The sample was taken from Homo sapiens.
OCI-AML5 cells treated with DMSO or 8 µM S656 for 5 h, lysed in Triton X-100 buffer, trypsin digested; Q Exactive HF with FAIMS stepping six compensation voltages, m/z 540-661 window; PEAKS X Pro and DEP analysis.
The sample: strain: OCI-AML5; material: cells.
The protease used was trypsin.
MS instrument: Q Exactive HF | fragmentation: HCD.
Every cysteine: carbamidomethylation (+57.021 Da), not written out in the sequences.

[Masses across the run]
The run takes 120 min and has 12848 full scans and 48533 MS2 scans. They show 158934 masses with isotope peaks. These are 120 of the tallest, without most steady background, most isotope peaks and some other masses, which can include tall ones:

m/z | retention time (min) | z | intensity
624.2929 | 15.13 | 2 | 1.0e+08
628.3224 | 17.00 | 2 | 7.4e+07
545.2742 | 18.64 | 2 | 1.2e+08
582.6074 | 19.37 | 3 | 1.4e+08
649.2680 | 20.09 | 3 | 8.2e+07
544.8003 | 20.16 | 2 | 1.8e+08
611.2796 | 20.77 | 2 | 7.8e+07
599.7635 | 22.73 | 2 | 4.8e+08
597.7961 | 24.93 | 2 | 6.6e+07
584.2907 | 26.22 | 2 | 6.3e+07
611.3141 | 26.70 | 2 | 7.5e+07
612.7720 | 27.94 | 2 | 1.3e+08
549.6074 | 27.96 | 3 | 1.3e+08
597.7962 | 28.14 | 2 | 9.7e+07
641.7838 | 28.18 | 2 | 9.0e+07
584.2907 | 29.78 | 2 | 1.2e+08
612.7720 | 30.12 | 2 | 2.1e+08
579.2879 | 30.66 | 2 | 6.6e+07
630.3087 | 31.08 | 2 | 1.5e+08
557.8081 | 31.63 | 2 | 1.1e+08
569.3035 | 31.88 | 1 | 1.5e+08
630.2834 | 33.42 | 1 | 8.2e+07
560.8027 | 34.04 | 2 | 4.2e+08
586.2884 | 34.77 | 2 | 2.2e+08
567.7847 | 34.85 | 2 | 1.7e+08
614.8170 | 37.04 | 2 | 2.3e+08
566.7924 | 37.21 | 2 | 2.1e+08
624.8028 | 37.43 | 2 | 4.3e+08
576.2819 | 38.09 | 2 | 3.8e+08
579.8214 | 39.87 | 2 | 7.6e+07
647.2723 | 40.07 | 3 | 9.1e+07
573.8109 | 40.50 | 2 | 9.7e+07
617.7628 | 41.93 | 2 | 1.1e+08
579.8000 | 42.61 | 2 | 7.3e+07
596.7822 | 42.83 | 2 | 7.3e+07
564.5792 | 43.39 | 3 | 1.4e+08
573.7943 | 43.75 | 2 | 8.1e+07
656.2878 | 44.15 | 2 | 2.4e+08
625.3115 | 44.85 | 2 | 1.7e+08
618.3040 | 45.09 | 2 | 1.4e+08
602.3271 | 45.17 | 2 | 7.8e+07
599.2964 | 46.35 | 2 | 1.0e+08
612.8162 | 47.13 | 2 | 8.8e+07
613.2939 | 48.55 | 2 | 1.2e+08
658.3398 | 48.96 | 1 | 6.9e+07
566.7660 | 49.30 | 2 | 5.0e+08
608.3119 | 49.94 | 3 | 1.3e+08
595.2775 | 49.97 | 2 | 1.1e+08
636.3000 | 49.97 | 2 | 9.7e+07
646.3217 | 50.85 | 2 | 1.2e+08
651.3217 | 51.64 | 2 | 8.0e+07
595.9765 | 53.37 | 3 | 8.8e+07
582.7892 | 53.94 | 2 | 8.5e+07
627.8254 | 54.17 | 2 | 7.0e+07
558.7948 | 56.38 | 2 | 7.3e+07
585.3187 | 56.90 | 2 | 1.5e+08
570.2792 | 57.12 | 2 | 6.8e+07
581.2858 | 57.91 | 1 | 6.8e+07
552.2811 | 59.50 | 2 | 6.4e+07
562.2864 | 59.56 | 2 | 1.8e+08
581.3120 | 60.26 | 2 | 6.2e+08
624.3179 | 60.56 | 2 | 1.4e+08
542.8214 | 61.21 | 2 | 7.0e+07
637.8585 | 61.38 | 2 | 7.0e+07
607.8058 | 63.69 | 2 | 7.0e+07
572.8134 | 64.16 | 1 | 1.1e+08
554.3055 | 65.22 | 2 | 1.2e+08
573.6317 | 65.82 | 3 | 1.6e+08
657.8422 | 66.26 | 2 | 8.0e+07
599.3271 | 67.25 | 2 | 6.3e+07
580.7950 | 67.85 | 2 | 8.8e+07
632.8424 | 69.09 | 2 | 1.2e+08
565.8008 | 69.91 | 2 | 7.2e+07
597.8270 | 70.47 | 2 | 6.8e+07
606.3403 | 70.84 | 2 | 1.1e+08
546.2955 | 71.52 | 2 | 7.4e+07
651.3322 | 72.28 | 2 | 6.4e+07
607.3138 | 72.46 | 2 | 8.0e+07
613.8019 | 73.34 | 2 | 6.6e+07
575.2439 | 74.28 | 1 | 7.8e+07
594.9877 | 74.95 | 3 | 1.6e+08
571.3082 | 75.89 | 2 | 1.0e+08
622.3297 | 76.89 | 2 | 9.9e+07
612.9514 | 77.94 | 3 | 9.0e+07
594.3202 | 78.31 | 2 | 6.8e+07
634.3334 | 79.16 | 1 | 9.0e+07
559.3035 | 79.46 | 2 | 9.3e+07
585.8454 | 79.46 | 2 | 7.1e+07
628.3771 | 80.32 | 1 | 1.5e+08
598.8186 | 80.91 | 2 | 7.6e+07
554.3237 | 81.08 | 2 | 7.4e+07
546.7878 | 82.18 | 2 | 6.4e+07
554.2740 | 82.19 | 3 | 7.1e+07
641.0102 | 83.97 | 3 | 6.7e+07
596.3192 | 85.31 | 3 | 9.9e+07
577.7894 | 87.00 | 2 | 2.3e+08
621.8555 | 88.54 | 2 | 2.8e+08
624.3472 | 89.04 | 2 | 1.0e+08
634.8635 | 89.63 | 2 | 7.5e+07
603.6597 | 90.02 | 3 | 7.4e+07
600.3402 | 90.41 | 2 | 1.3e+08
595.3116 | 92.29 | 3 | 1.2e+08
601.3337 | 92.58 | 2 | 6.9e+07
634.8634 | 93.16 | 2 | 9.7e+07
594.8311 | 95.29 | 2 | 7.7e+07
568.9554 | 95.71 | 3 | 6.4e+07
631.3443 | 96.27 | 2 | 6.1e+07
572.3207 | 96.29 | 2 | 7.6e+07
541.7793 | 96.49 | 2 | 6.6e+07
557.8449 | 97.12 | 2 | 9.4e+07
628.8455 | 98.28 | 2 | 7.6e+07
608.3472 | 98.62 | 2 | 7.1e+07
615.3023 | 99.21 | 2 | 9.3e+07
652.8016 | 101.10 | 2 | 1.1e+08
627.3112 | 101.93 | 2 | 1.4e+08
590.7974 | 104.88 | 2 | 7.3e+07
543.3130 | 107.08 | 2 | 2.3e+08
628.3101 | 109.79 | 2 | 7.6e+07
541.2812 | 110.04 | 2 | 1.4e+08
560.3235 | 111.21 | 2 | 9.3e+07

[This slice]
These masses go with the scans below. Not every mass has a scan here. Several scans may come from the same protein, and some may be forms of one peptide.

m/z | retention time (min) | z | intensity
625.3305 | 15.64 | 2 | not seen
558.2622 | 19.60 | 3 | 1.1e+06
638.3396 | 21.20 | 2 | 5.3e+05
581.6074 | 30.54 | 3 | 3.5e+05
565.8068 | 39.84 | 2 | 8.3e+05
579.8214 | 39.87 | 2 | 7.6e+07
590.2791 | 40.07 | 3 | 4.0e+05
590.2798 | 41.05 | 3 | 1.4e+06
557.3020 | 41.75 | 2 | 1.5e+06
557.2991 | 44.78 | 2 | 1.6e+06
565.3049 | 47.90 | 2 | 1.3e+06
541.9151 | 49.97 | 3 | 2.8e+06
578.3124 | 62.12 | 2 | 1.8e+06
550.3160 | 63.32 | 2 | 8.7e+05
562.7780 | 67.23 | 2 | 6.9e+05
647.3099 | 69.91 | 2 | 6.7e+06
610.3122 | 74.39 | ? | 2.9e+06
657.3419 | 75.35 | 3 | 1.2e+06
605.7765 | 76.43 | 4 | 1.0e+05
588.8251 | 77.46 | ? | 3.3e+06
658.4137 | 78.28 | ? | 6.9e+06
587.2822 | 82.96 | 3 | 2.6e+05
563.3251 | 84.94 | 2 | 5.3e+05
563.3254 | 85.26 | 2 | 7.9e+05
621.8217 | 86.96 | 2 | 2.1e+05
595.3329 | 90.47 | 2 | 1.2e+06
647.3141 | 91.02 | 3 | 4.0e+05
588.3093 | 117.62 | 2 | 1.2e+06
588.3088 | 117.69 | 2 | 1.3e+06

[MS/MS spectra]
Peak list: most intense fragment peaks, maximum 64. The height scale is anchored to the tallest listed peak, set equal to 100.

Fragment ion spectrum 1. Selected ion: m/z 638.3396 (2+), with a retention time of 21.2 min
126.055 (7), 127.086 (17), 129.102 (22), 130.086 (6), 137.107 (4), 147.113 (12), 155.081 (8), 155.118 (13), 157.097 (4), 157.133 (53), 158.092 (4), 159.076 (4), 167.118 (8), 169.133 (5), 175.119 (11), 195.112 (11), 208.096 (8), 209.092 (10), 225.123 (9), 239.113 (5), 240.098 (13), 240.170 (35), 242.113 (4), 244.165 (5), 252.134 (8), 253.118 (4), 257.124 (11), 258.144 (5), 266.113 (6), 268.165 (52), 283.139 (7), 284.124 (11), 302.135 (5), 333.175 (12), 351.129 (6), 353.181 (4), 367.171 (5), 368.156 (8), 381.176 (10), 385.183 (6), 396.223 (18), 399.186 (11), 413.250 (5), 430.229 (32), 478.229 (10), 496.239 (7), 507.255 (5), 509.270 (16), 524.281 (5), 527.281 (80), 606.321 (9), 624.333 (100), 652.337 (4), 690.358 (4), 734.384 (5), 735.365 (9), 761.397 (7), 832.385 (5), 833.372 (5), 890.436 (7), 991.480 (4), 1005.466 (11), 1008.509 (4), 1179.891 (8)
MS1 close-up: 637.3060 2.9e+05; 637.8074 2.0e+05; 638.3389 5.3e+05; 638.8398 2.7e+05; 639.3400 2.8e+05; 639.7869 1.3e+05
Peak identities: [(147.113, "y1"), (333.175, "y3"), (430.229, "y4"), (527.281, "y5"), (624.333, "y6"), (1008.509, "y9"), (268.165, "b2"), (396.223, "b3"), (524.281, "b4"), (652.337, "b5"), (129.102, "y1-H2O"), (130.086, "y1-NH3"), (258.144, "y2-H2O"), (509.270, "y5-H2O"), (606.321, "y6-H2O"), (734.384, "y7-H2O"), (735.365, "y7-NH3"), (991.480, "y9-NH3"), (507.255, "b4-NH3"), (240.170, "a2"), (127.086, "int(PG-CO)"), (155.081, "int(PG)"), (167.118, "int(PP-CO)"), (195.112, "int(PP)"), (252.134, "int(PPG)"), (257.124, "int(QQ)"), (266.113, "int(PGE-H2O)"), (284.124, "int(PGE)"), (381.176, "int(PPGE)"), (385.183, "int(QQQ)"), (478.229, "int(PPPGE)")]
Putative peptide: (+26.02)-IQQQQPPPGEK, probability 0.90

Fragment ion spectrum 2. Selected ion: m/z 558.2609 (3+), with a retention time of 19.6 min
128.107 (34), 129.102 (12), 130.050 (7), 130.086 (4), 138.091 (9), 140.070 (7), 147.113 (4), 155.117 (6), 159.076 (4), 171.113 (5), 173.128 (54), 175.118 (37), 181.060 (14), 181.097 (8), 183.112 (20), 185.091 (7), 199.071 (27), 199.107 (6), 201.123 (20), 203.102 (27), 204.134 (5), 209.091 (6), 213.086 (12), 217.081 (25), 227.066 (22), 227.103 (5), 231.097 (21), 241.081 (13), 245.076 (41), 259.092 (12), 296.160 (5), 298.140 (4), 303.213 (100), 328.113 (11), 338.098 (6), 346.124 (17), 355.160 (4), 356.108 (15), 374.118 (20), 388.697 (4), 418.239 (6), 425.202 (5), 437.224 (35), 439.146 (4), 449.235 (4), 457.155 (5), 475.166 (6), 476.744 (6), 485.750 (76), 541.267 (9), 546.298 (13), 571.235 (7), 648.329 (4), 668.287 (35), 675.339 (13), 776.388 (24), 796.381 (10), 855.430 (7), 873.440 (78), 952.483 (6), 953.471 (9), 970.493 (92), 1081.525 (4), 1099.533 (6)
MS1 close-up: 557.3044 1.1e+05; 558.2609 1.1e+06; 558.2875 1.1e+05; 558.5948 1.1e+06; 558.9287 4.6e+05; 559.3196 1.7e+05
Peak identities: [(175.118, "y1"), (303.213, "y2"), (418.239, "y3"), (546.298, "y4"), (675.339, "y5"), (776.388, "y6"), (388.697, "y6^2"), (873.440, "y7"), (437.224, "y7^2"), (970.493, "y8"), (485.750, "y8^2"), (1099.533, "y9"), (201.123, "b2"), (855.430, "y7-H2O"), (952.483, "y8-H2O"), (953.471, "y8-NH3"), (476.744, "y8-H2O^2"), (1081.525, "y9-H2O"), (541.267, "y9-H2O^2"), (183.112, "b2-H2O"), (173.128, "a2"), (171.113, "int(PT-CO)"), (181.097, "int(PT-H2O)"), (199.107, "int(PT)"), (203.102, "int(TE-CO)"), (209.091, "int(EP-H2O)"), (213.086, "int(TE-H2O)"), (217.081, "int(ED-CO)"), (227.066, "int(ED-H2O)"), (227.103, "int(EP)"), (231.097, "int(TE)"), (241.081, "int(EE-H2O)"), (245.076, "int(ED)"), (259.092, "int(EE)"), (296.160, "int(PPT)"), (328.113, "int(TED-H2O)"), (346.124, "int(TED)"), (356.108, "int(EDE-H2O)"), (374.118, "int(EDE)"), (425.202, "int(EPPT)"), (475.166, "int(TEDE)"), (571.235, "int(PTEQD)"), (668.287, "int(PPTEQD)")]
Putative peptide: VTEDEEPPTEQDKR, probability 0.99

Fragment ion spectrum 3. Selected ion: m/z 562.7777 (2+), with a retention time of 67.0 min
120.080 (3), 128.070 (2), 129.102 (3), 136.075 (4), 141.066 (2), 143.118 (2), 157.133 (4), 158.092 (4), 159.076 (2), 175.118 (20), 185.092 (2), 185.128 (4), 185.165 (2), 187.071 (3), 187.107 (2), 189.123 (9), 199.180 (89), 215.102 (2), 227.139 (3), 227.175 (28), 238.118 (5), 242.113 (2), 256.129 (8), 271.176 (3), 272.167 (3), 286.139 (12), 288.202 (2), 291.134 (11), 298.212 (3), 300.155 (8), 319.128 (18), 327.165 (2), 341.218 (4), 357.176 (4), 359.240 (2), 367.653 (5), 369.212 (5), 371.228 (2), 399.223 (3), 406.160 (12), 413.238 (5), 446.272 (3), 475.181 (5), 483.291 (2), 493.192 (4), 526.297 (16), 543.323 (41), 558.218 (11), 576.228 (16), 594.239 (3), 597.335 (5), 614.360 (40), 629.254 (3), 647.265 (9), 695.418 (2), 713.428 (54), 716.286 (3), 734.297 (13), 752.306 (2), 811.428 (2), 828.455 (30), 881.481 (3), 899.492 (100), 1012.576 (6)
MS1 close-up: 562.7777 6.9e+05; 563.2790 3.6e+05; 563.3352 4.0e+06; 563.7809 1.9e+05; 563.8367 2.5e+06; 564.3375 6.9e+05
Peak identities: [(189.123, "y2"), (319.128, "b2"), (406.160, "b3"), (493.192, "b4"), (594.239, "b5"), (752.306, "b7"), (475.181, "b4-H2O"), (576.228, "b5-H2O"), (647.265, "b6-H2O"), (734.297, "b7-H2O"), (291.134, "a2"), (371.228, "int(SALV)"), (136.075, "imm Y")]
Putative peptide: (+26.02)-YESSTASALVA, probability 0.90

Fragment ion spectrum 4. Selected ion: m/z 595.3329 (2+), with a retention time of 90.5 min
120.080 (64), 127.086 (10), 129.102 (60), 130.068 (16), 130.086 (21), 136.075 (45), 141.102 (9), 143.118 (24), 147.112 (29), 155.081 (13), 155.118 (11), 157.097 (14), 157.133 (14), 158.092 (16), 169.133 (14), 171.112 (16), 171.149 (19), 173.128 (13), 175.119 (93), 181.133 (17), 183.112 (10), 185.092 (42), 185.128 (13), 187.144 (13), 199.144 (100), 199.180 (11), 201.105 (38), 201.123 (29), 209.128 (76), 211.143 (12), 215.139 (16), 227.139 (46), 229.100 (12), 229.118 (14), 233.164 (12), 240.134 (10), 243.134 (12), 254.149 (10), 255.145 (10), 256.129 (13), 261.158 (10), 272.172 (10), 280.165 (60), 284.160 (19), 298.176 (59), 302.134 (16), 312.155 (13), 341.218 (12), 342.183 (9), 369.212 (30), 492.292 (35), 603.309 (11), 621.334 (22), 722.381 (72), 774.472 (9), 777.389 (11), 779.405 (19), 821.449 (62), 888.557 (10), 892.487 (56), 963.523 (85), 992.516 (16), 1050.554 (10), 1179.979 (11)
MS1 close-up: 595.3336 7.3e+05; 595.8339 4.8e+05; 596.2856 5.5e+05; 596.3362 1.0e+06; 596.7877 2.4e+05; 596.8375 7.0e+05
Peak identities: [(175.119, "y1"), (492.292, "y4"), (621.334, "y5"), (722.381, "y6"), (821.449, "y7"), (892.487, "y8"), (963.523, "y9"), (1050.554, "y10"), (227.139, "b2"), (298.176, "b3"), (369.212, "b4"), (158.092, "y1-NH3"), (209.128, "b2-H2O"), (280.165, "b3-H2O"), (199.144, "a2"), (341.218, "a4"), (143.118, "int(AV-CO)"), (171.112, "int(AV)"), (173.128, "int(VT-CO)"), (183.112, "int(VT-H2O)"), (201.123, "int(VT)"), (302.134, "int(TEA)"), (120.080, "imm F")]
Putative peptide: (+26.02)-LSAAVTEAFVR, probability 0.85

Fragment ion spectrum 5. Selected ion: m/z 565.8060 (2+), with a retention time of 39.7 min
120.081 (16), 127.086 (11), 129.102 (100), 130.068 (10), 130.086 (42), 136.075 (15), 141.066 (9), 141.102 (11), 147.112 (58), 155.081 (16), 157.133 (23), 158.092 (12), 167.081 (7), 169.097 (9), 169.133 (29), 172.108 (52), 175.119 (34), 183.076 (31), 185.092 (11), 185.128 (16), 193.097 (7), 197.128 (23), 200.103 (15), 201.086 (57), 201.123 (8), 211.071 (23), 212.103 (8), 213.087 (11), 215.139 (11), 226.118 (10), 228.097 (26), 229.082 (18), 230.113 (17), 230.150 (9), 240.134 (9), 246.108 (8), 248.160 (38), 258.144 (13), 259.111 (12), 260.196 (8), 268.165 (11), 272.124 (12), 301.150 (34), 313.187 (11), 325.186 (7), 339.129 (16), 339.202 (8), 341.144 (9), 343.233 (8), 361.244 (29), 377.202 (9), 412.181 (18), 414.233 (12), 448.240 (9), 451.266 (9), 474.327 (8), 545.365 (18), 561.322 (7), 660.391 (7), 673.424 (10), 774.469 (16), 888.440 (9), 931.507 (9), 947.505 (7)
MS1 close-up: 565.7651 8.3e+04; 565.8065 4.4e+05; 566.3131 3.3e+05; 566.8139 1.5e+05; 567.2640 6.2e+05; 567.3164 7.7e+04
Peak identities: [(147.112, "y1"), (248.160, "y2"), (361.244, "y3"), (474.327, "y4"), (545.365, "y5"), (673.424, "y6"), (774.469, "y7"), (229.082, "b2"), (129.102, "y1-H2O"), (130.086, "y1-NH3"), (230.150, "y2-H2O"), (343.233, "y3-H2O"), (211.071, "b2-H2O"), (339.129, "b3-H2O"), (201.086, "a2"), (301.150, "int(TQA)"), (313.187, "int(QAI)"), (414.233, "int(TQAI)")]
Putative peptide: (+26.02)-DSQTQAILTK, probability 0.85

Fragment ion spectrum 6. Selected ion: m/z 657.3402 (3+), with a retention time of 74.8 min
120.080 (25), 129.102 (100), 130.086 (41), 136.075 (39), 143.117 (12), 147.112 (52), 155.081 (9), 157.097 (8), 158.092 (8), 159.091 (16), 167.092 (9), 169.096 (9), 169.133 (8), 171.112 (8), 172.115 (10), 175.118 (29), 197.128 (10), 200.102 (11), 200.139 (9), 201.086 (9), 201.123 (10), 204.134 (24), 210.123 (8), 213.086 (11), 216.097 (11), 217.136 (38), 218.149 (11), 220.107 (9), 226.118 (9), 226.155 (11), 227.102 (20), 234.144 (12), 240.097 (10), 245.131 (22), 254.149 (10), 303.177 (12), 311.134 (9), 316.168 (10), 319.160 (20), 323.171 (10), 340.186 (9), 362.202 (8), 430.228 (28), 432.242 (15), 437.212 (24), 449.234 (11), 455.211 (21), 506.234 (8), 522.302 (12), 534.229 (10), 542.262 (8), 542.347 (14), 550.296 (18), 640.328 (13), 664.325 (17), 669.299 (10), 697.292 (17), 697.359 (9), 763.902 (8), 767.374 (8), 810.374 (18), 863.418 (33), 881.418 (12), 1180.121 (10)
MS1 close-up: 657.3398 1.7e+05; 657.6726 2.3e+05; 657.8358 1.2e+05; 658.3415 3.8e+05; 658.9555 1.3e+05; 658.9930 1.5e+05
Peak identities: [(147.112, "y1"), (204.134, "y2"), (362.202, "y4"), (449.234, "y5"), (664.325, "y7"), (863.418, "y9"), (245.131, "b2"), (316.168, "b3"), (542.262, "b5"), (767.374, "b7"), (881.418, "b8"), (129.102, "y1-H2O"), (130.086, "y1-NH3"), (217.136, "a2"), (216.097, "int(GTG)"), (323.171, "int(PPQ)"), (437.212, "int(PPQN)"), (550.296, "int(PPQNL)")]
Putative peptide: MLAEPPQNLIAQSQSGTGK, probability 0.99

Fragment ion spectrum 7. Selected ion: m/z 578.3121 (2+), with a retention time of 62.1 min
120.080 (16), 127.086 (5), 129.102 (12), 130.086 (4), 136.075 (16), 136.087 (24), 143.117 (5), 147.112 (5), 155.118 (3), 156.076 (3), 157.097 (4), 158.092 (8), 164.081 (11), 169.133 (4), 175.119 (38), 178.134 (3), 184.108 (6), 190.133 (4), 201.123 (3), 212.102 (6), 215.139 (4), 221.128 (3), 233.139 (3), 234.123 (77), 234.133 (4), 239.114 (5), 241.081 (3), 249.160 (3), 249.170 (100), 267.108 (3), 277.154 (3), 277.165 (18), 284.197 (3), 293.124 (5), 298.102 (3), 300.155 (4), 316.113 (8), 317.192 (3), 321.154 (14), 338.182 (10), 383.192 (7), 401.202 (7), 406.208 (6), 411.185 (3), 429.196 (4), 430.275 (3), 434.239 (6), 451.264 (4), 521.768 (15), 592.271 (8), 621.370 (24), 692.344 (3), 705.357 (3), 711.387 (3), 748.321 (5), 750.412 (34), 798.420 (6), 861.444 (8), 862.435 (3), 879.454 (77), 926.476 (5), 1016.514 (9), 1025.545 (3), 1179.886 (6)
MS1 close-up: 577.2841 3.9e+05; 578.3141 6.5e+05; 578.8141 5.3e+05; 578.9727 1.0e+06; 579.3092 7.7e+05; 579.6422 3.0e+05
Peak identities: [(175.119, "y1"), (338.182, "y2"), (451.264, "y3"), (621.370, "y5"), (750.412, "y6"), (879.454, "y7"), (1016.514, "y8"), (277.165, "b2"), (406.208, "b3"), (592.271, "b5"), (705.357, "b6"), (158.092, "y1-NH3"), (321.154, "y2-NH3"), (434.239, "y3-NH3"), (861.444, "y7-H2O"), (862.435, "y7-NH3"), (249.170, "a2"), (239.114, "int(HE-CO)"), (249.160, "int(IY-CO)"), (267.108, "int(HE)"), (277.154, "int(IY)"), (284.197, "int(GII)"), (298.102, "int(EEG-H2O)"), (300.155, "int(EGI)"), (316.113, "int(EEG)"), (429.196, "int(EEGI)"), (136.075, "imm Y")]
Putative peptide: (+26.02)-LHEEGIIYR, probability 0.85

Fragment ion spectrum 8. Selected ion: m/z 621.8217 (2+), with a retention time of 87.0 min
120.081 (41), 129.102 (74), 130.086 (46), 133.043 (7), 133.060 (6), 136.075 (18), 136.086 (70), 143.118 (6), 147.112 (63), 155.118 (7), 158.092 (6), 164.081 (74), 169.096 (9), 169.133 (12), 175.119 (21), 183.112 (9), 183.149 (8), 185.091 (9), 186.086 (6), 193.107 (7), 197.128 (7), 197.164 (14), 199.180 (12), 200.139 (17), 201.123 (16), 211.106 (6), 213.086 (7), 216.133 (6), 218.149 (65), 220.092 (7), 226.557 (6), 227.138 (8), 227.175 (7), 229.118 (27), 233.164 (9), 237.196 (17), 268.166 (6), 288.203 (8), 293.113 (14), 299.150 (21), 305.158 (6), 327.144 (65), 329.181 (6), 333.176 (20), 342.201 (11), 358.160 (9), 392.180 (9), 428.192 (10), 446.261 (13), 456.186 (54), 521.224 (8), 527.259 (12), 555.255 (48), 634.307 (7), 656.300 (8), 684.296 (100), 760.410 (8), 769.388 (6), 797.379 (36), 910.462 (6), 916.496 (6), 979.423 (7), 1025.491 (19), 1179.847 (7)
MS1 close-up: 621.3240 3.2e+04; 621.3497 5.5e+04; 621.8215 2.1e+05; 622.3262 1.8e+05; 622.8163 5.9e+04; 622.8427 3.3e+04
Peak identities: [(147.112, "y1"), (218.149, "y2"), (333.176, "y3"), (446.261, "y4"), (916.496, "y8"), (164.081, "b1"), (327.144, "b2"), (456.186, "b3"), (555.255, "b4"), (684.296, "b5"), (797.379, "b6"), (910.462, "b7"), (1025.491, "b8"), (129.102, "y1-H2O"), (130.086, "y1-NH3"), (200.139, "y2-H2O"), (201.123, "y2-NH3"), (136.086, "a1"), (299.150, "a2"), (428.192, "a3"), (527.259, "a4"), (656.300, "a5"), (769.388, "a6"), (199.180, "int(IL-CO)"), (211.106, "int(EV-H2O)"), (227.175, "int(IL)"), (229.118, "int(EV)"), (293.113, "int(YE)"), (342.201, "int(VEI)"), (358.160, "int(EVE)"), (392.180, "int(YEV)"), (521.224, "int(YEVE)"), (136.075, "imm Y")]
Putative peptide: (+26.02)-HYEVEILDAK, probability 0.90

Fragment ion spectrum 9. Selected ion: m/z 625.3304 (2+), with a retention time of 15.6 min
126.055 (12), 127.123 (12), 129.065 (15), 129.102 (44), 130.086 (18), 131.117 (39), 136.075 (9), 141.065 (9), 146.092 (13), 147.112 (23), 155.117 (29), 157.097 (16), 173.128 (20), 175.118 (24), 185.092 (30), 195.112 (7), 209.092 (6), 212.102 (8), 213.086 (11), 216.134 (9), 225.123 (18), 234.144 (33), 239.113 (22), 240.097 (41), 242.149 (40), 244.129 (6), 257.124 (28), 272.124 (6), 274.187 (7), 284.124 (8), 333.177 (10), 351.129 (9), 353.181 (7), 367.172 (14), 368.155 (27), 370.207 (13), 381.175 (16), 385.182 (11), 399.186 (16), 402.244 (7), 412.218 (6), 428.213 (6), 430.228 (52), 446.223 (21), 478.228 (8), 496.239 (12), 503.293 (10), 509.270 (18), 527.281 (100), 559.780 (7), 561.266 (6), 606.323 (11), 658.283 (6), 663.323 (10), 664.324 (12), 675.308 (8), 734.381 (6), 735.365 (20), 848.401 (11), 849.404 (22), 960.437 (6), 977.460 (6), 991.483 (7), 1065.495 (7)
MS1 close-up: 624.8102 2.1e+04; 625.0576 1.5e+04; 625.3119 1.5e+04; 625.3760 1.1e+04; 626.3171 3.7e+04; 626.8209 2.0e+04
Compared with scan 1, this peptide measures about 26.02 Da lighter. Recurring here: scan 1's y1, y3, y4 and y5. Moved by the same mass: that scan's b2 to 242.149, b3 to 370.207.
Peak identities: [(147.112, "y1"), (333.177, "y3"), (430.228, "y4"), (527.281, "y5"), (242.149, "b2"), (370.207, "b3"), (129.102, "y1-H2O"), (130.086, "y1-NH3"), (412.218, "y4-H2O"), (509.270, "y5-H2O"), (606.323, "y6-H2O"), (734.381, "y7-H2O"), (735.365, "y7-NH3"), (991.483, "y9-NH3"), (496.239, "y9-NH3^2"), (559.780, "y10-H2O^2"), (225.123, "b2-NH3"), (353.181, "b3-NH3"), (284.124, "int(PGE)"), (381.175, "int(PPGE)"), (385.182, "int(QQQ)"), (478.228, "int(PPPGE)")]
Putative peptide: IQQQQPPPGEK, probability 0.99

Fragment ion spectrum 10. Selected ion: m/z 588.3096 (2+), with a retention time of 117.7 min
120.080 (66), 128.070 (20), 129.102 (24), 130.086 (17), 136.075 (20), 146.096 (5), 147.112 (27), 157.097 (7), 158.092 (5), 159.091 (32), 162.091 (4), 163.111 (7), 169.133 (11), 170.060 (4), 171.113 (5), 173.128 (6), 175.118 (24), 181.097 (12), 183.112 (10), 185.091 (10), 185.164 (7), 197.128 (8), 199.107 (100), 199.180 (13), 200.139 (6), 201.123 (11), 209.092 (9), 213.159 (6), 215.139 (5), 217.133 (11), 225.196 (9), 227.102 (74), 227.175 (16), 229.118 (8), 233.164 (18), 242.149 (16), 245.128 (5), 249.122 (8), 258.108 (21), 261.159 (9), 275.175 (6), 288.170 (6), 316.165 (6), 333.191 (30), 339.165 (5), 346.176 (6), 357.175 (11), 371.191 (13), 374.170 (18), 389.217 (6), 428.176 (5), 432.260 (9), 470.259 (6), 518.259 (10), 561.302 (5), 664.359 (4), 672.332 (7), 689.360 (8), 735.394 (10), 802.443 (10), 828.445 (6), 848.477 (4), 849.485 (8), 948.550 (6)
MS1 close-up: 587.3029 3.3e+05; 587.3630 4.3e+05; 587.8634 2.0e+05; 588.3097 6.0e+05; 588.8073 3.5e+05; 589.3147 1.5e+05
Peak identities: [(147.112, "y1"), (333.191, "y2"), (432.260, "y3"), (561.302, "y4"), (689.360, "y5"), (802.443, "y6"), (227.102, "b2"), (374.170, "b3"), (129.102, "y1-H2O"), (130.086, "y1-NH3"), (316.165, "y2-NH3"), (672.332, "y5-NH3"), (209.092, "b2-H2O"), (128.070, "a1"), (199.107, "a2"), (346.176, "a3"), (201.123, "int(EV-CO)"), (229.118, "int(EV)"), (233.164, "int(FL-CO)"), (242.149, "int(LQ)"), (258.108, "int(QE)"), (261.159, "int(FL)"), (339.165, "int(QEV-H2O)"), (357.175, "int(QEV)"), (371.191, "int(LQE)"), (389.217, "int(FLQ)"), (470.259, "int(LQEV)"), (518.259, "int(FLQE)"), (120.080, "imm F"), (159.091, "imm W")]
Putative peptide: (+26.02)-EAFLQEVWK, probability 0.85

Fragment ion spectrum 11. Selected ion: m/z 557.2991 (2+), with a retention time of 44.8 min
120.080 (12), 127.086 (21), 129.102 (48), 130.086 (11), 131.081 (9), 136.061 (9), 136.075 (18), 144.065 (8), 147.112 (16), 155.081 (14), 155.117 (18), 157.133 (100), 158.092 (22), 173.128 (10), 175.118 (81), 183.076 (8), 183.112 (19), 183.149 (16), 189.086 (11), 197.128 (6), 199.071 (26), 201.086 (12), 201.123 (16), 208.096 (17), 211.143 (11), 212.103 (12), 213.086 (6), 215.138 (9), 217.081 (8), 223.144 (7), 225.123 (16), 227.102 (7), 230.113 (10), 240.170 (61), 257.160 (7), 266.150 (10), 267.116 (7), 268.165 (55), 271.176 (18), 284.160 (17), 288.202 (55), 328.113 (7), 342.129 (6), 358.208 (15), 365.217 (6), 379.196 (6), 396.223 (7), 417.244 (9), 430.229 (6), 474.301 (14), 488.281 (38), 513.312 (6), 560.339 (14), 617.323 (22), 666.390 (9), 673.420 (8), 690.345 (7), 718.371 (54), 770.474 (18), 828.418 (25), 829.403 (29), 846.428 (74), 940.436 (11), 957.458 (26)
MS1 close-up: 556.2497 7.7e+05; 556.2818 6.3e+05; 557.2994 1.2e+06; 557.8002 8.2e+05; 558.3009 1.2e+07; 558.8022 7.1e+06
Peak identities: [(175.118, "y1"), (288.202, "y2"), (417.244, "y3"), (488.281, "y4"), (617.323, "y5"), (718.371, "y6"), (846.428, "y7"), (268.165, "b2"), (396.223, "b3"), (158.092, "y1-NH3"), (271.176, "y2-NH3"), (828.418, "y7-H2O"), (829.403, "y7-NH3"), (957.458, "y8-NH3"), (379.196, "b3-NH3"), (240.170, "a2"), (183.076, "int(EA-H2O)"), (201.086, "int(EA)"), (212.103, "int(QT-H2O)"), (230.113, "int(QT)")]
Putative peptide: (+26.02)-LQQTEAELR, probability 0.90

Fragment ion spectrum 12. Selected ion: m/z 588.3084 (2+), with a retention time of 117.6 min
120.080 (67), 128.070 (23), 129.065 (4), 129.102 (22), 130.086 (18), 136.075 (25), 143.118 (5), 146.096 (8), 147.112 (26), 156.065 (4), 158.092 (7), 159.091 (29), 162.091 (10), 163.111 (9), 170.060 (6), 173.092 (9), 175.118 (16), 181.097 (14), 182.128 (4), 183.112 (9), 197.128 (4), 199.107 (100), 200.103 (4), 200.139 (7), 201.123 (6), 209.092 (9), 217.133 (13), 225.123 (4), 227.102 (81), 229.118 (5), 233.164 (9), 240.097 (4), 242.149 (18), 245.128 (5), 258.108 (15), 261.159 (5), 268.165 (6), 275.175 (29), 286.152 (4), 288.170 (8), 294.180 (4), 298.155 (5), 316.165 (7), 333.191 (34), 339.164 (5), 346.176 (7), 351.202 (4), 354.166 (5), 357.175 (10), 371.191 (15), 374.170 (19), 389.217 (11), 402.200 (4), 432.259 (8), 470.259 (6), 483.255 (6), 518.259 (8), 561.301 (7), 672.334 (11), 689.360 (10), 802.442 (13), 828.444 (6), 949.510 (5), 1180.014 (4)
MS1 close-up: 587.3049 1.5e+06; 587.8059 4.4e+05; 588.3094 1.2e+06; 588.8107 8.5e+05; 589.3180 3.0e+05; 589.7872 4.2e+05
Same precursor as scan 10 and at about the same time. The peaks in common include that scan's b2, b3, y1, y2, y3, y4, y5 and y6.
Peak identities: [(147.112, "y1"), (333.191, "y2"), (432.259, "y3"), (561.301, "y4"), (689.360, "y5"), (802.442, "y6"), (949.510, "y7"), (156.065, "b1"), (227.102, "b2"), (374.170, "b3"), (129.102, "y1-H2O"), (130.086, "y1-NH3"), (316.165, "y2-NH3"), (672.334, "y5-NH3"), (209.092, "b2-H2O"), (128.070, "a1"), (199.107, "a2"), (346.176, "a3"), (201.123, "int(EV-CO)"), (229.118, "int(EV)"), (233.164, "int(FL-CO)"), (240.097, "int(QE-H2O)"), (242.149, "int(LQ)"), (258.108, "int(QE)"), (261.159, "int(FL)"), (286.152, "int(VW)"), (339.164, "int(QEV-H2O)"), (357.175, "int(QEV)"), (371.191, "int(LQE)"), (389.217, "int(FLQ)"), (470.259, "int(LQEV)"), (518.259, "int(FLQE)"), (120.080, "imm F"), (159.091, "imm W")]
Putative peptide: (+26.02)-EAFLQEVWK, probability 0.85

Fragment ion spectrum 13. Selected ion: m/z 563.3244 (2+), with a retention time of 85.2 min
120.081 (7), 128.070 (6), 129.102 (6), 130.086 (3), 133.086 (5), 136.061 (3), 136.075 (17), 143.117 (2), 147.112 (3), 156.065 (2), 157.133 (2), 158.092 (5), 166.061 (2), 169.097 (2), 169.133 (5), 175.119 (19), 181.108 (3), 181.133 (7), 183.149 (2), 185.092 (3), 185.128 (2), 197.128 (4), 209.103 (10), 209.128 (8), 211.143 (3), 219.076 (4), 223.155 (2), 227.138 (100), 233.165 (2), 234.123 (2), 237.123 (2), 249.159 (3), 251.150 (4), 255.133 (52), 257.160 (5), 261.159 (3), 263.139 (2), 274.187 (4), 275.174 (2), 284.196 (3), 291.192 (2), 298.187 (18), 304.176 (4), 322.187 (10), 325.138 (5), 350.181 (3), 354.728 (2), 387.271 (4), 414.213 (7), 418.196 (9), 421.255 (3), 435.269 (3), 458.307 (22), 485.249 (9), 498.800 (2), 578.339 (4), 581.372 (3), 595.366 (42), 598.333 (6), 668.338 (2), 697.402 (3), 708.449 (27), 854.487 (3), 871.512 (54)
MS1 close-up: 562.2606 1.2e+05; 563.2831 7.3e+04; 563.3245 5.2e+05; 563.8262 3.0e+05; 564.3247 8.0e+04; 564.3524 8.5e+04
Peak identities: [(175.119, "y1"), (274.187, "y2"), (387.271, "y3"), (458.307, "y4"), (595.366, "y5"), (298.187, "y5^2"), (708.449, "y6"), (354.728, "y6^2"), (871.512, "y7"), (156.065, "b1"), (255.133, "b2"), (418.196, "b3"), (668.338, "b5"), (158.092, "y1-NH3"), (257.160, "y2-NH3"), (578.339, "y5-NH3"), (854.487, "y7-NH3"), (237.123, "b2-H2O"), (128.070, "a1"), (227.138, "a2"), (157.133, "int(AI-CO)"), (181.108, "int(HA-CO)"), (185.128, "int(AI)"), (209.103, "int(HA)"), (223.155, "int(LH-CO)"), (251.150, "int(LH)"), (263.139, "int(VY)"), (284.196, "int(AIV)"), (322.187, "int(LHA)"), (414.213, "int(YLH)"), (421.255, "int(HAIV)"), (435.269, "int(LHAI)"), (485.249, "int(YLHA)"), (136.075, "imm Y")]
Putative peptide: (+26.02)-EVYLHAIVR, probability 0.85

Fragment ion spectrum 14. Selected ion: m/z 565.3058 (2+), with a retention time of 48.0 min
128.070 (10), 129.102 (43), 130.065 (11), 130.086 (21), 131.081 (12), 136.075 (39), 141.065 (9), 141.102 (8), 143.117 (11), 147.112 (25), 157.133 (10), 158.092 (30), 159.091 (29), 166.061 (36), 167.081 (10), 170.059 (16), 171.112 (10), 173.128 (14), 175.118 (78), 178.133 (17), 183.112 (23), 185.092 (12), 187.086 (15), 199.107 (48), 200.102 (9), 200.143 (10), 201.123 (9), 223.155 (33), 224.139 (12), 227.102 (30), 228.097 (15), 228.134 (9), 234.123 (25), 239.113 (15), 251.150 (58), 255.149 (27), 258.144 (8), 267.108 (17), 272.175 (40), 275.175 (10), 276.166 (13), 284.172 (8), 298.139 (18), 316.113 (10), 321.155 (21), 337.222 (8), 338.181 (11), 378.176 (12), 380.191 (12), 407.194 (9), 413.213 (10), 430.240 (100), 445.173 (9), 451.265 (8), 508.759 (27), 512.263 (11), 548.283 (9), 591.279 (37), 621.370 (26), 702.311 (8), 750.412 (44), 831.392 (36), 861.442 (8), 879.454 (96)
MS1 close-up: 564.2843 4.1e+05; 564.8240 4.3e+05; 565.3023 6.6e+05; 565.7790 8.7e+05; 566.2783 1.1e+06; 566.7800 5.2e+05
Compared with scan 7, the neutral mass is about 26.01 Da lighter. Recurring here: that scan's y1, y2, y3, y5, y6 and y7. Moved by the same mass: scan 7's b2 to 251.150, b3 to 380.191.
Peak identities: [(175.118, "y1"), (338.181, "y2"), (451.265, "y3"), (621.370, "y5"), (750.412, "y6"), (879.454, "y7"), (508.759, "y8^2"), (251.150, "b2"), (380.191, "b3"), (158.092, "y1-NH3"), (321.155, "y2-NH3"), (861.442, "y7-H2O"), (223.155, "a2"), (316.113, "int(EEG)"), (136.075, "imm Y")]
Putative peptide: LHEEGIIYR, probability 0.99

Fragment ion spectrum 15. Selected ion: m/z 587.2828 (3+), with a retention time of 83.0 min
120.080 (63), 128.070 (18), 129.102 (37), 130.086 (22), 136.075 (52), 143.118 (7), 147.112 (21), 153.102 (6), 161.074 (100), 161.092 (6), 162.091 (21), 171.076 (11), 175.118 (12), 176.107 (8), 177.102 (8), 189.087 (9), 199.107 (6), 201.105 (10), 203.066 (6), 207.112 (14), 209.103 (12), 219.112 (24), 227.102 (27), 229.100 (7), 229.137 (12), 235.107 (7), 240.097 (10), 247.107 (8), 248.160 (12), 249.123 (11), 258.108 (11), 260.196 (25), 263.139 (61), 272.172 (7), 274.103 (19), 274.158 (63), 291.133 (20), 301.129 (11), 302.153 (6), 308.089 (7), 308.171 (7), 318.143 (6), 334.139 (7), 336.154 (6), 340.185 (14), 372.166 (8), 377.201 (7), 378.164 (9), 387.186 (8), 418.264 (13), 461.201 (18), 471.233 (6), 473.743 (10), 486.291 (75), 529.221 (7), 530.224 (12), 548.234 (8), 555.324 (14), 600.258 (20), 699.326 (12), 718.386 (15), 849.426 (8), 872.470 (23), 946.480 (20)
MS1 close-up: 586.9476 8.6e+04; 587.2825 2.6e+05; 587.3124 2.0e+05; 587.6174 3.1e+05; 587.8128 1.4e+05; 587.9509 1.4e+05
Peak identities: [(147.112, "y1"), (248.160, "y2"), (418.264, "y4"), (555.324, "y5"), (718.386, "y6"), (849.426, "y7"), (946.480, "y8"), (473.743, "y8^2"), (128.070, "b1"), (291.133, "b2"), (378.164, "b3"), (129.102, "y1-H2O"), (130.086, "y1-NH3"), (461.201, "b4-H2O"), (548.234, "b5-H2O"), (263.139, "a2"), (308.171, "int(HAV)"), (318.143, "int(TSF-H2O)"), (336.154, "int(TSF)"), (372.166, "int(YHA)"), (471.233, "int(YHAV)"), (529.221, "int(PMYH)"), (600.258, "int(PMYHA)"), (699.326, "int(PMYHAV)"), (120.080, "imm F"), (136.075, "imm Y")]
Putative peptide: (+26.02)-TYSTSFTPMYHAVTK, probability 0.85

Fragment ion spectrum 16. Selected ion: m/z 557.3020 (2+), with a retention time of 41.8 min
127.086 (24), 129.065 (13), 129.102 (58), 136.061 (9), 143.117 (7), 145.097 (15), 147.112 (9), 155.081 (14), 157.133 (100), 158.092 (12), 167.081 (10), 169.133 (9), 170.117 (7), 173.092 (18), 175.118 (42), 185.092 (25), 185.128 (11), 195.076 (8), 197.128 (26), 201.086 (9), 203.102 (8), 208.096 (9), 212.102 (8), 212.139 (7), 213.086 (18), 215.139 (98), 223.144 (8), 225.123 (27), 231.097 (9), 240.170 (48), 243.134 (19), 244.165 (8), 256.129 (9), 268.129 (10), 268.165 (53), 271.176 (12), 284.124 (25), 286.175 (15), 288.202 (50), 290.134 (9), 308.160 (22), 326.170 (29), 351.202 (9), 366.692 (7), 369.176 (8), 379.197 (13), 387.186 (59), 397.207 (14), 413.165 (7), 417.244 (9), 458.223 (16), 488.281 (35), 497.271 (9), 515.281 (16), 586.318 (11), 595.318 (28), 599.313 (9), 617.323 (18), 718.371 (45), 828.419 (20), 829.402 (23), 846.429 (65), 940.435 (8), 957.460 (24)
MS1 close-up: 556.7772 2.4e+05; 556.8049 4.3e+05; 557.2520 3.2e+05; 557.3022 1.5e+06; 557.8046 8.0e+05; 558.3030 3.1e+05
The same precursor as scan 11, but 3 min earlier. Recurring here: scan 11's b2, y1, y2, y3, y4, y5, y6 and y7.
Peak identities: [(175.118, "y1"), (288.202, "y2"), (417.244, "y3"), (488.281, "y4"), (617.323, "y5"), (718.371, "y6"), (846.429, "y7"), (268.165, "b2"), (497.271, "b4"), (158.092, "y1-NH3"), (271.176, "y2-NH3"), (599.313, "y5-H2O"), (828.419, "y7-H2O"), (829.402, "y7-NH3"), (957.460, "y8-NH3"), (379.197, "b3-NH3"), (240.170, "a2")]
Putative peptide: (+26.02)-LQQTEAELR, probability 0.90

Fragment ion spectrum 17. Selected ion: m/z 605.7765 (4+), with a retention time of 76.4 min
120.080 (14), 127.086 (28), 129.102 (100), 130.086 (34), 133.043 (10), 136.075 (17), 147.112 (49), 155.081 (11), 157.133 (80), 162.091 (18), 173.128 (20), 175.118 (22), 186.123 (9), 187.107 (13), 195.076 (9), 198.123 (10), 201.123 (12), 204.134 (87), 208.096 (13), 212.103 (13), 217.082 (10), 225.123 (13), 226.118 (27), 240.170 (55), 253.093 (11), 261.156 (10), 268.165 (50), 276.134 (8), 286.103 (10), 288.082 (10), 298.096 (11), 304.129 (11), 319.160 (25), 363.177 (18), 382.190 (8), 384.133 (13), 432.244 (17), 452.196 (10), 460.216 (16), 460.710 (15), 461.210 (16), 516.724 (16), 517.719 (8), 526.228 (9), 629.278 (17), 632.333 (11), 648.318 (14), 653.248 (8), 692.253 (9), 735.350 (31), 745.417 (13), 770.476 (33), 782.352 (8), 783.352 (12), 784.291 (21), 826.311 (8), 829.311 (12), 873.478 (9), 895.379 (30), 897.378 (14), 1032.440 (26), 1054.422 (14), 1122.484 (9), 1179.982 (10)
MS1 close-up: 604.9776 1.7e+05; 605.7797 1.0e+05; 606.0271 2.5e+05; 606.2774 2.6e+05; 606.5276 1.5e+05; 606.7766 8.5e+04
Peak identities: [(147.112, "y1"), (204.134, "y2"), (319.160, "y3"), (432.244, "y4"), (648.318, "y6"), (735.350, "y7"), (895.379, "y8"), (1032.440, "y9"), (516.724, "y9^2"), (629.278, "y11^2"), (268.165, "b2"), (460.216, "b8^2"), (129.102, "y1-H2O"), (130.086, "y1-NH3"), (186.123, "y2-H2O"), (187.107, "y2-NH3"), (240.170, "a2"), (363.177, "int(PQH)"), (382.190, "int(HMI)"), (384.133, "int(DHM)"), (133.043, "imm C(cam)")]
Putative peptide: (+26.02)-LQNGDLDHMIPQHCSSELDGK, probability 0.85

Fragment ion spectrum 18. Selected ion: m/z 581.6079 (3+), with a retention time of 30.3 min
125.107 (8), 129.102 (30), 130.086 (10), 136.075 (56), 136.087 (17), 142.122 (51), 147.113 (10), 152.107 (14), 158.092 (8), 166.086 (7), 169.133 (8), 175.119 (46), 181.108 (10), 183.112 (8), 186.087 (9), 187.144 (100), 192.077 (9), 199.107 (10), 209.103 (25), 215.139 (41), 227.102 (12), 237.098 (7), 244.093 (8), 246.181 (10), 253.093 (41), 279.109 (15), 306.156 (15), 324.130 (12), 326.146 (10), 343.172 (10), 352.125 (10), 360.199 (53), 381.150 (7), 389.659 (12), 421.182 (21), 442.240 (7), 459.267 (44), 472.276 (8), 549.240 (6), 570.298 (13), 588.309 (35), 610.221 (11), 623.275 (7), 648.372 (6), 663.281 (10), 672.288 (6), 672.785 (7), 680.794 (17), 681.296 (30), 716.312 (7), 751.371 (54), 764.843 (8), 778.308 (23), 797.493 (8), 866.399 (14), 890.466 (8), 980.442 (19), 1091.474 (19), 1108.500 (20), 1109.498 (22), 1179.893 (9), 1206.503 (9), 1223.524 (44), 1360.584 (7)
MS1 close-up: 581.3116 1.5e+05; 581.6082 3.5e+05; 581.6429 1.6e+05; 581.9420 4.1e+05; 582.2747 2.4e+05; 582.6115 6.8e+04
Peak identities: [(175.119, "y1"), (360.199, "y3"), (459.267, "y4"), (588.309, "y5"), (751.371, "y6"), (866.399, "y7"), (980.442, "y8"), (1108.500, "y9"), (1223.524, "y10"), (1360.584, "y11"), (680.794, "y11^2"), (716.312, "y12^2"), (764.843, "y13^2"), (215.139, "b2"), (158.092, "y1-NH3"), (343.172, "y3-NH3"), (442.240, "y4-NH3"), (570.298, "y5-H2O"), (1091.474, "y9-NH3"), (1206.503, "y10-NH3"), (672.288, "y11-NH3^2"), (187.144, "a2"), (181.108, "int(AH-CO)"), (186.087, "int(GQ)"), (199.107, "int(TP)"), (209.103, "int(AH)"), (244.093, "int(DQ)"), (253.093, "int(HD)"), (306.156, "int(PAH)"), (324.130, "int(AHD)"), (381.150, "int(HDQ)"), (421.182, "int(PAHD)"), (549.240, "int(PAHDQ)"), (663.281, "int(PAHDQN)"), (136.075, "imm Y"), (672.785, "y11-NH3^2 13C"), (1109.498, "y9 13C")]
Putative peptide: ITPAHDQNDYEVGQR, probability 0.99

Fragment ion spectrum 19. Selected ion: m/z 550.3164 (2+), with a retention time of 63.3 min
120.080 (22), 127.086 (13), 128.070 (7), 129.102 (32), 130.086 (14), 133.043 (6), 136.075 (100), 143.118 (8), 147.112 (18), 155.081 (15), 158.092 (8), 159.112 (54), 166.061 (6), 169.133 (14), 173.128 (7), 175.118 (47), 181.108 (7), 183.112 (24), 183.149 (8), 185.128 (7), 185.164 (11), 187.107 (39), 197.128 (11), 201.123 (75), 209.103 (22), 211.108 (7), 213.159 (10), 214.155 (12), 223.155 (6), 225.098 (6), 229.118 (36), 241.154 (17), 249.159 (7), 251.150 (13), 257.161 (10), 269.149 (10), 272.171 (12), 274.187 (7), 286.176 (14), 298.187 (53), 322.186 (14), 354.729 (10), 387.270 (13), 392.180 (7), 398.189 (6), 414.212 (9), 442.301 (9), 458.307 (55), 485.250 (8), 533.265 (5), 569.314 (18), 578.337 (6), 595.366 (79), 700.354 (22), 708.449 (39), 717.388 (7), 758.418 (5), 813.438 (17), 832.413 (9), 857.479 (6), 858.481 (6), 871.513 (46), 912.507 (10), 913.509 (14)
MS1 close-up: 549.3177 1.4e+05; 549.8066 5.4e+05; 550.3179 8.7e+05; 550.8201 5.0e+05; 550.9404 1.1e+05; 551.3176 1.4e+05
Relative to scan 13, this peptide measures about 26.02 Da lighter. Shared peaks include scan 13's y2, y3, y4, y5, y5^2, y6, y6^2 and y7. Moved by the same mass: that scan's b2 to 229.118, b3 to 392.180.
Peak identities: [(175.118, "y1"), (274.187, "y2"), (387.270, "y3"), (458.307, "y4"), (595.366, "y5"), (298.187, "y5^2"), (708.449, "y6"), (354.729, "y6^2"), (871.513, "y7"), (229.118, "b2"), (392.180, "b3"), (158.092, "y1-NH3"), (257.161, "y2-NH3"), (578.337, "y5-NH3"), (211.108, "b2-H2O"), (201.123, "a2"), (181.108, "int(HA-CO)"), (185.128, "int(AI)"), (185.164, "int(IV-CO)"), (209.103, "int(HA)"), (213.159, "int(IV)"), (223.155, "int(LH-CO)"), (251.150, "int(LH)"), (322.186, "int(LHA)"), (414.212, "int(YLH)"), (485.250, "int(YLHA)"), (136.075, "imm Y")]
Putative peptide: EVYLHAIVR, probability 0.99

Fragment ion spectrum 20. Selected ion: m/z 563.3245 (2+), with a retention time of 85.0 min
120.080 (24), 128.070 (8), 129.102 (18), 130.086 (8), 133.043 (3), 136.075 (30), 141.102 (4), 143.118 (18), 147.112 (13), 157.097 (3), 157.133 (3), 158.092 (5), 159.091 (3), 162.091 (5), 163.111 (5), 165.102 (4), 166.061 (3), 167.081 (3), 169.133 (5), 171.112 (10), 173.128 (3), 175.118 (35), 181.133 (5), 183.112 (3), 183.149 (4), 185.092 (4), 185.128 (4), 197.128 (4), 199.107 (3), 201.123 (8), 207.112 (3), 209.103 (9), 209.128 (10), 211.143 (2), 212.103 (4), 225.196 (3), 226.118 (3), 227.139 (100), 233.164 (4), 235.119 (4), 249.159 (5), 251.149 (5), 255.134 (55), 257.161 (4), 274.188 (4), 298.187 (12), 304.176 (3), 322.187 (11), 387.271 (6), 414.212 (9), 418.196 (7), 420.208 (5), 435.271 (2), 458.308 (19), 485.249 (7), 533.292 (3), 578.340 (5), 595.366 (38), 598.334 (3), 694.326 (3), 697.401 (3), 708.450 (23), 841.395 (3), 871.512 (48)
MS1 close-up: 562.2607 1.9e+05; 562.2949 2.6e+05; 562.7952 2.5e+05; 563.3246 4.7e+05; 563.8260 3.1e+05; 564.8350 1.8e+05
Same precursor as scan 13 and at about the same time. Shared peaks include scan 13's y1, y2, y3, y4, y5, y5^2, y6 and y7.
Peak identities: [(175.118, "y1"), (274.188, "y2"), (387.271, "y3"), (458.308, "y4"), (595.366, "y5"), (298.187, "y5^2"), (708.450, "y6"), (871.512, "y7"), (255.134, "b2"), (418.196, "b3"), (158.092, "y1-NH3"), (257.161, "y2-NH3"), (578.340, "y5-NH3"), (128.070, "a1"), (227.139, "a2"), (157.133, "int(AI-CO)"), (185.128, "int(AI)"), (209.103, "int(HA)"), (251.149, "int(LH)"), (322.187, "int(LHA)"), (414.212, "int(YLH)"), (435.271, "int(LHAI)"), (485.249, "int(YLHA)"), (136.075, "imm Y")]
Putative peptide: (+26.02)-EVYLHAIVR, probability 0.85

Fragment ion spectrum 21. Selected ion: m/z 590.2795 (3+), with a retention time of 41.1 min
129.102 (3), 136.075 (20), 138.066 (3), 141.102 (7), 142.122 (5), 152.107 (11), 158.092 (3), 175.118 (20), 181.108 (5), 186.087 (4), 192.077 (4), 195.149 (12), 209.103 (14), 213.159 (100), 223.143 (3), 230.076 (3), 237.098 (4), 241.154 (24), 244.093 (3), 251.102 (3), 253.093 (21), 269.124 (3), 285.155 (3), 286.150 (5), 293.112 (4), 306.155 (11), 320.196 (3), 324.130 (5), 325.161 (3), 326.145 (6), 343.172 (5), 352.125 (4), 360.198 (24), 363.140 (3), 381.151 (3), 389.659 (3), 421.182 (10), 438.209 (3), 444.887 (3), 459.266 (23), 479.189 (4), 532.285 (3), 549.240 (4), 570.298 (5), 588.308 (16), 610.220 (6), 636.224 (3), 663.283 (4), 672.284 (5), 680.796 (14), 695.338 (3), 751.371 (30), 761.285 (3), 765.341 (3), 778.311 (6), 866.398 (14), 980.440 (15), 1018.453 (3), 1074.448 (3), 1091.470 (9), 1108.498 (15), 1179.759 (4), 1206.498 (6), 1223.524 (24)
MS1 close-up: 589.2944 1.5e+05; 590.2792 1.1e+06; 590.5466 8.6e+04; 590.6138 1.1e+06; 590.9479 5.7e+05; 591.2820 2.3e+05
Compared with scan 18, this peptide measures about 26.01 Da heavier. The peaks in common include scan 18's y4, y5, y6, y7, y8, y9, y10 and y11^2. Moved by the same mass: scan 18's b2 to 241.154.
Peak identities: [(175.118, "y1"), (360.198, "y3"), (459.266, "y4"), (588.308, "y5"), (751.371, "y6"), (866.398, "y7"), (980.440, "y8"), (1108.498, "y9"), (1223.524, "y10"), (680.796, "y11^2"), (241.154, "b2"), (1018.453, "b9"), (158.092, "y1-NH3"), (286.150, "y2-NH3"), (343.172, "y3-NH3"), (570.298, "y5-H2O"), (1091.470, "y9-NH3"), (1206.498, "y10-NH3"), (672.284, "y11-NH3^2"), (223.143, "b2-H2O"), (320.196, "b3-H2O"), (213.159, "a2"), (181.108, "int(AH-CO)"), (186.087, "int(GQ)"), (209.103, "int(AH)"), (230.076, "int(ND)"), (244.093, "int(DQ)"), (253.093, "int(HD)"), (285.155, "int(VGQ)"), (293.112, "int(YE)"), (306.155, "int(PAH)"), (324.130, "int(AHD)"), (381.151, "int(HDQ)"), (421.182, "int(PAHD)"), (549.240, "int(PAHDQ)"), (663.283, "int(PAHDQN)"), (136.075, "imm Y")]
Putative peptide: (+26.02)-ITPAHDQNDYEVGQR, probability 0.85

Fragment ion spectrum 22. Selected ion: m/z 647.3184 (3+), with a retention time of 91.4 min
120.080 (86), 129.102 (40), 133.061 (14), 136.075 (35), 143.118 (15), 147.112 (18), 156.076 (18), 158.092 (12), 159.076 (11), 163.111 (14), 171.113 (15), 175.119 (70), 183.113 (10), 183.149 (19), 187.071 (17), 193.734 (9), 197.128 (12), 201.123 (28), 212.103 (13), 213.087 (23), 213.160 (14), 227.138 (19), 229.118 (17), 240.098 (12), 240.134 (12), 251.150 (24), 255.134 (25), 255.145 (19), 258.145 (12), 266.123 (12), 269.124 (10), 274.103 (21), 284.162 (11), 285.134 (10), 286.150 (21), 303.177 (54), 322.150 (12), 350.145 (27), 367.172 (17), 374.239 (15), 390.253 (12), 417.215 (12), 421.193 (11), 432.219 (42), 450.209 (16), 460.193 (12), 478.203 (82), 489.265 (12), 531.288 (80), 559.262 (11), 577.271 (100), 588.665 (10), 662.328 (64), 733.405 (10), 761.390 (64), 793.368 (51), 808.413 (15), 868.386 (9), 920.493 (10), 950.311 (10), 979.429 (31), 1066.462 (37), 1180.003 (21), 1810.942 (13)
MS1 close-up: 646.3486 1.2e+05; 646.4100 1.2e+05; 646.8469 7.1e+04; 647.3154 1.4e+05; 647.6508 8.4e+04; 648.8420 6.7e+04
Peak identities: [(175.119, "y1"), (303.177, "y2"), (432.219, "y3"), (531.288, "y4"), (662.328, "y5"), (793.368, "y6"), (979.429, "y8"), (1066.462, "y9"), (213.087, "b2"), (350.145, "b3"), (478.203, "b4"), (577.271, "b5"), (761.390, "b7"), (158.092, "y1-NH3"), (286.150, "y2-NH3"), (460.193, "b4-H2O"), (559.262, "b5-H2O"), (322.150, "a3"), (450.209, "a4"), (143.118, "int(VA-CO)"), (159.076, "int(GE-CO)"), (171.113, "int(VA)"), (183.113, "int(LS-H2O)"), (187.071, "int(GE)"), (201.123, "int(LS)"), (229.118, "int(VE)"), (240.134, "int(LSG-H2O)"), (258.145, "int(LSG)"), (266.123, "int(HQ)"), (274.103, "int(SGE)")]
Putative peptide: (+26.02)-EGHQVALLSGEMMVEQR, probability 0.90

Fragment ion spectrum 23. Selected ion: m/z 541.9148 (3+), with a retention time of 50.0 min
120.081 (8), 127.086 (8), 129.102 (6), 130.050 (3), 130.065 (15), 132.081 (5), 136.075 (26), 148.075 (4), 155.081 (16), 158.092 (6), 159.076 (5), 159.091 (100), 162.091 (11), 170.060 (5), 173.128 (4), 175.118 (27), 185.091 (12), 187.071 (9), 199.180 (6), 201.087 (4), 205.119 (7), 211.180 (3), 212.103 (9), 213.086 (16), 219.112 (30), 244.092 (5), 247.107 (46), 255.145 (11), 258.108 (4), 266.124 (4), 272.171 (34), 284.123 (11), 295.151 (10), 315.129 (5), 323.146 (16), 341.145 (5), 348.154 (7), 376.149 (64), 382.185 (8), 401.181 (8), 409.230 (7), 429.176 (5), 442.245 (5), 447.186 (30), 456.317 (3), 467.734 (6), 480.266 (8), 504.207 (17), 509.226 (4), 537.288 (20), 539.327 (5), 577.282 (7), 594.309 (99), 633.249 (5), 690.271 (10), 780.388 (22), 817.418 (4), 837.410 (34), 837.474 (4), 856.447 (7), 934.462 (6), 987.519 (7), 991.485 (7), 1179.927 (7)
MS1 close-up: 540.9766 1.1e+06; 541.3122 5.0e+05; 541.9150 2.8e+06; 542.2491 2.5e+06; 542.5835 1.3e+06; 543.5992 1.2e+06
Peak identities: [(175.118, "y1"), (272.171, "y2"), (409.230, "y3"), (205.119, "y3^2"), (480.266, "y4"), (537.288, "y5"), (594.309, "y6"), (780.388, "y7"), (837.410, "y8"), (934.462, "y9"), (467.734, "y9^2"), (991.485, "y10"), (247.107, "b2"), (376.149, "b3"), (447.186, "b4"), (504.207, "b5"), (633.249, "b6"), (690.271, "b7"), (158.092, "y1-NH3"), (255.145, "y2-NH3"), (577.282, "y6-NH3"), (382.185, "y7-NH3^2"), (429.176, "b4-H2O"), (162.091, "a1"), (219.112, "a2"), (348.154, "a3"), (127.086, "int(GP-CO)"), (155.081, "int(GP)"), (159.076, "int(GE-CO)"), (187.071, "int(GE)"), (201.087, "int(EA)"), (212.103, "int(GPG)"), (244.092, "int(GEG)"), (258.108, "int(GEA)"), (266.124, "int(GAH)"), (284.123, "int(EGP)"), (315.129, "int(GEAG)"), (323.146, "int(GGAH)"), (341.145, "int(GEGP)"), (136.075, "imm Y"), (159.091, "imm W")]
Putative peptide: (+26.02)-YGEAGEGPGWGGAHPR, probability 0.90

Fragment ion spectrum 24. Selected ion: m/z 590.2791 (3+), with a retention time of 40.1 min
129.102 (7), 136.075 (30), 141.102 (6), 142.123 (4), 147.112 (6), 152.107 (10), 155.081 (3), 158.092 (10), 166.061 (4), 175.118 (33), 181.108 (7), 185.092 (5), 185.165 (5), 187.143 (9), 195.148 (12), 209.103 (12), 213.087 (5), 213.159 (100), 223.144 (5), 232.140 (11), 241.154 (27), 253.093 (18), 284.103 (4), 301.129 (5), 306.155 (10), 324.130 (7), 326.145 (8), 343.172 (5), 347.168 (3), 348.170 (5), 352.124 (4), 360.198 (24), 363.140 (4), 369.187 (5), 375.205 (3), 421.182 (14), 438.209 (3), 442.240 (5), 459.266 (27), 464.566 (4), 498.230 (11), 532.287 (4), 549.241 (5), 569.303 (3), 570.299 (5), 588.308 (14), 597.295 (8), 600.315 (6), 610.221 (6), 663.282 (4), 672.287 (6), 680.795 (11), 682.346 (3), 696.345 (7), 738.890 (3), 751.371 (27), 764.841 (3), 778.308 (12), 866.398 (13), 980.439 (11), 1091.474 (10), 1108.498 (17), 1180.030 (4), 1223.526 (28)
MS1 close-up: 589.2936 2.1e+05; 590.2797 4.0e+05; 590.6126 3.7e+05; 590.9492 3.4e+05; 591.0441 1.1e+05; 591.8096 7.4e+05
The same precursor as scan 21. Shared peaks include scan 21's y4, y5, y6, y7, y8, y9, y10 and y11^2.
Peak identities: [(175.118, "y1"), (360.198, "y3"), (459.266, "y4"), (588.308, "y5"), (751.371, "y6"), (866.398, "y7"), (980.439, "y8"), (1108.498, "y9"), (1223.526, "y10"), (680.795, "y11^2"), (764.841, "y13^2"), (241.154, "b2"), (158.092, "y1-NH3"), (343.172, "y3-NH3"), (442.240, "y4-NH3"), (570.299, "y5-H2O"), (1091.474, "y9-NH3"), (672.287, "y11-NH3^2"), (223.144, "b2-H2O"), (213.159, "a2"), (181.108, "int(AH-CO)"), (209.103, "int(AH)"), (253.093, "int(HD)"), (306.155, "int(PAH)"), (324.130, "int(AHD)"), (421.182, "int(PAHD)"), (549.241, "int(PAHDQ)"), (663.282, "int(PAHDQN)"), (136.075, "imm Y")]
Putative peptide: (+26.02)-ITPAHDQNDYEVGQR, probability 0.85

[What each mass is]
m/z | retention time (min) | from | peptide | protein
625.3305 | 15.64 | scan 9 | IQQQQPPPGEK | VARS1
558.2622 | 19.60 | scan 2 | VTEDEEPPTEQDKR | IPO11
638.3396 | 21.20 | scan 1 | (+26.02)-IQQQQPPPGEK | VARS1
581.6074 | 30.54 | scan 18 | ITPAHDQNDYEVGQR | VARS1
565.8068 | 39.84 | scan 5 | (+26.02)-DSQTQAILTK | GPS1
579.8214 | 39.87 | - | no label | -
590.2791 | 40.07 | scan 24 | (+26.02)-ITPAHDQNDYEVGQR | VARS1
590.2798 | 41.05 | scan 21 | (+26.02)-ITPAHDQNDYEVGQR | VARS1
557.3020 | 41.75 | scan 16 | (+26.02)-LQQTEAELR | VARS1
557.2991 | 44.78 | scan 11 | (+26.02)-LQQTEAELR | VARS1
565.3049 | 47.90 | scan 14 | LHEEGIIYR | VARS1
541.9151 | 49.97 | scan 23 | (+26.02)-YGEAGEGPGWGGAHPR | VARS1
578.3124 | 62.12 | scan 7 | (+26.02)-LHEEGIIYR | VARS1
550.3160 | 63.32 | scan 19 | EVYLHAIVR | VARS1
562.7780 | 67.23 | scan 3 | (+26.02)-YESSTASALVA | RPS13
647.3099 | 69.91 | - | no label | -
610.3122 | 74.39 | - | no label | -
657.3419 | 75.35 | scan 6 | MLAEPPQNLIAQSQSGTGK | DDX19A (or a close relative)
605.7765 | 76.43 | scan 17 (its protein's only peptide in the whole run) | (+26.02)-LQNGDLDHMIPQHCSSELDGK | SLC39A14 (rests on one peptide)
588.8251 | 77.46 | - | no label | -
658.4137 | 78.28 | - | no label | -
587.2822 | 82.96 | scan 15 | (+26.02)-TYSTSFTPMYHAVTK | GSR
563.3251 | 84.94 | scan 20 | (+26.02)-EVYLHAIVR | VARS1
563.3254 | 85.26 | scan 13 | (+26.02)-EVYLHAIVR | VARS1
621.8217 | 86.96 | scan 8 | (+26.02)-HYEVEILDAK | TECR
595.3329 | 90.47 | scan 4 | (+26.02)-LSAAVTEAFVR | VARS1
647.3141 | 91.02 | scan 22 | (+26.02)-EGHQVALLSGEMMVEQR | DDX19A (or a close relative)
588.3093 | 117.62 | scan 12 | (+26.02)-EAFLQEVWK | VARS1
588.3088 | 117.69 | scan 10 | (+26.02)-EAFLQEVWK | VARS1

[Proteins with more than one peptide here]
- Scans 1, 4, 7, 9, 10, 11, 12, 13, 14, 16, 18, 19, 20, 21, 23 and 24: 8 peptides of Valine--tRNA ligase (VARS1, P26640). These scans cover residues 24-39, 253-263, 410-418, 451-470, 592-606, 848-856 and 1243-1251 of its 1264 residues.
- Scans 6 and 22: 2 peptides of ATP-dependent RNA helicase DDX19A (DDX19A, Q9NUU7). These scans cover residues 125-143 and 355-371 of its 478 residues. Each could also come from a close relative.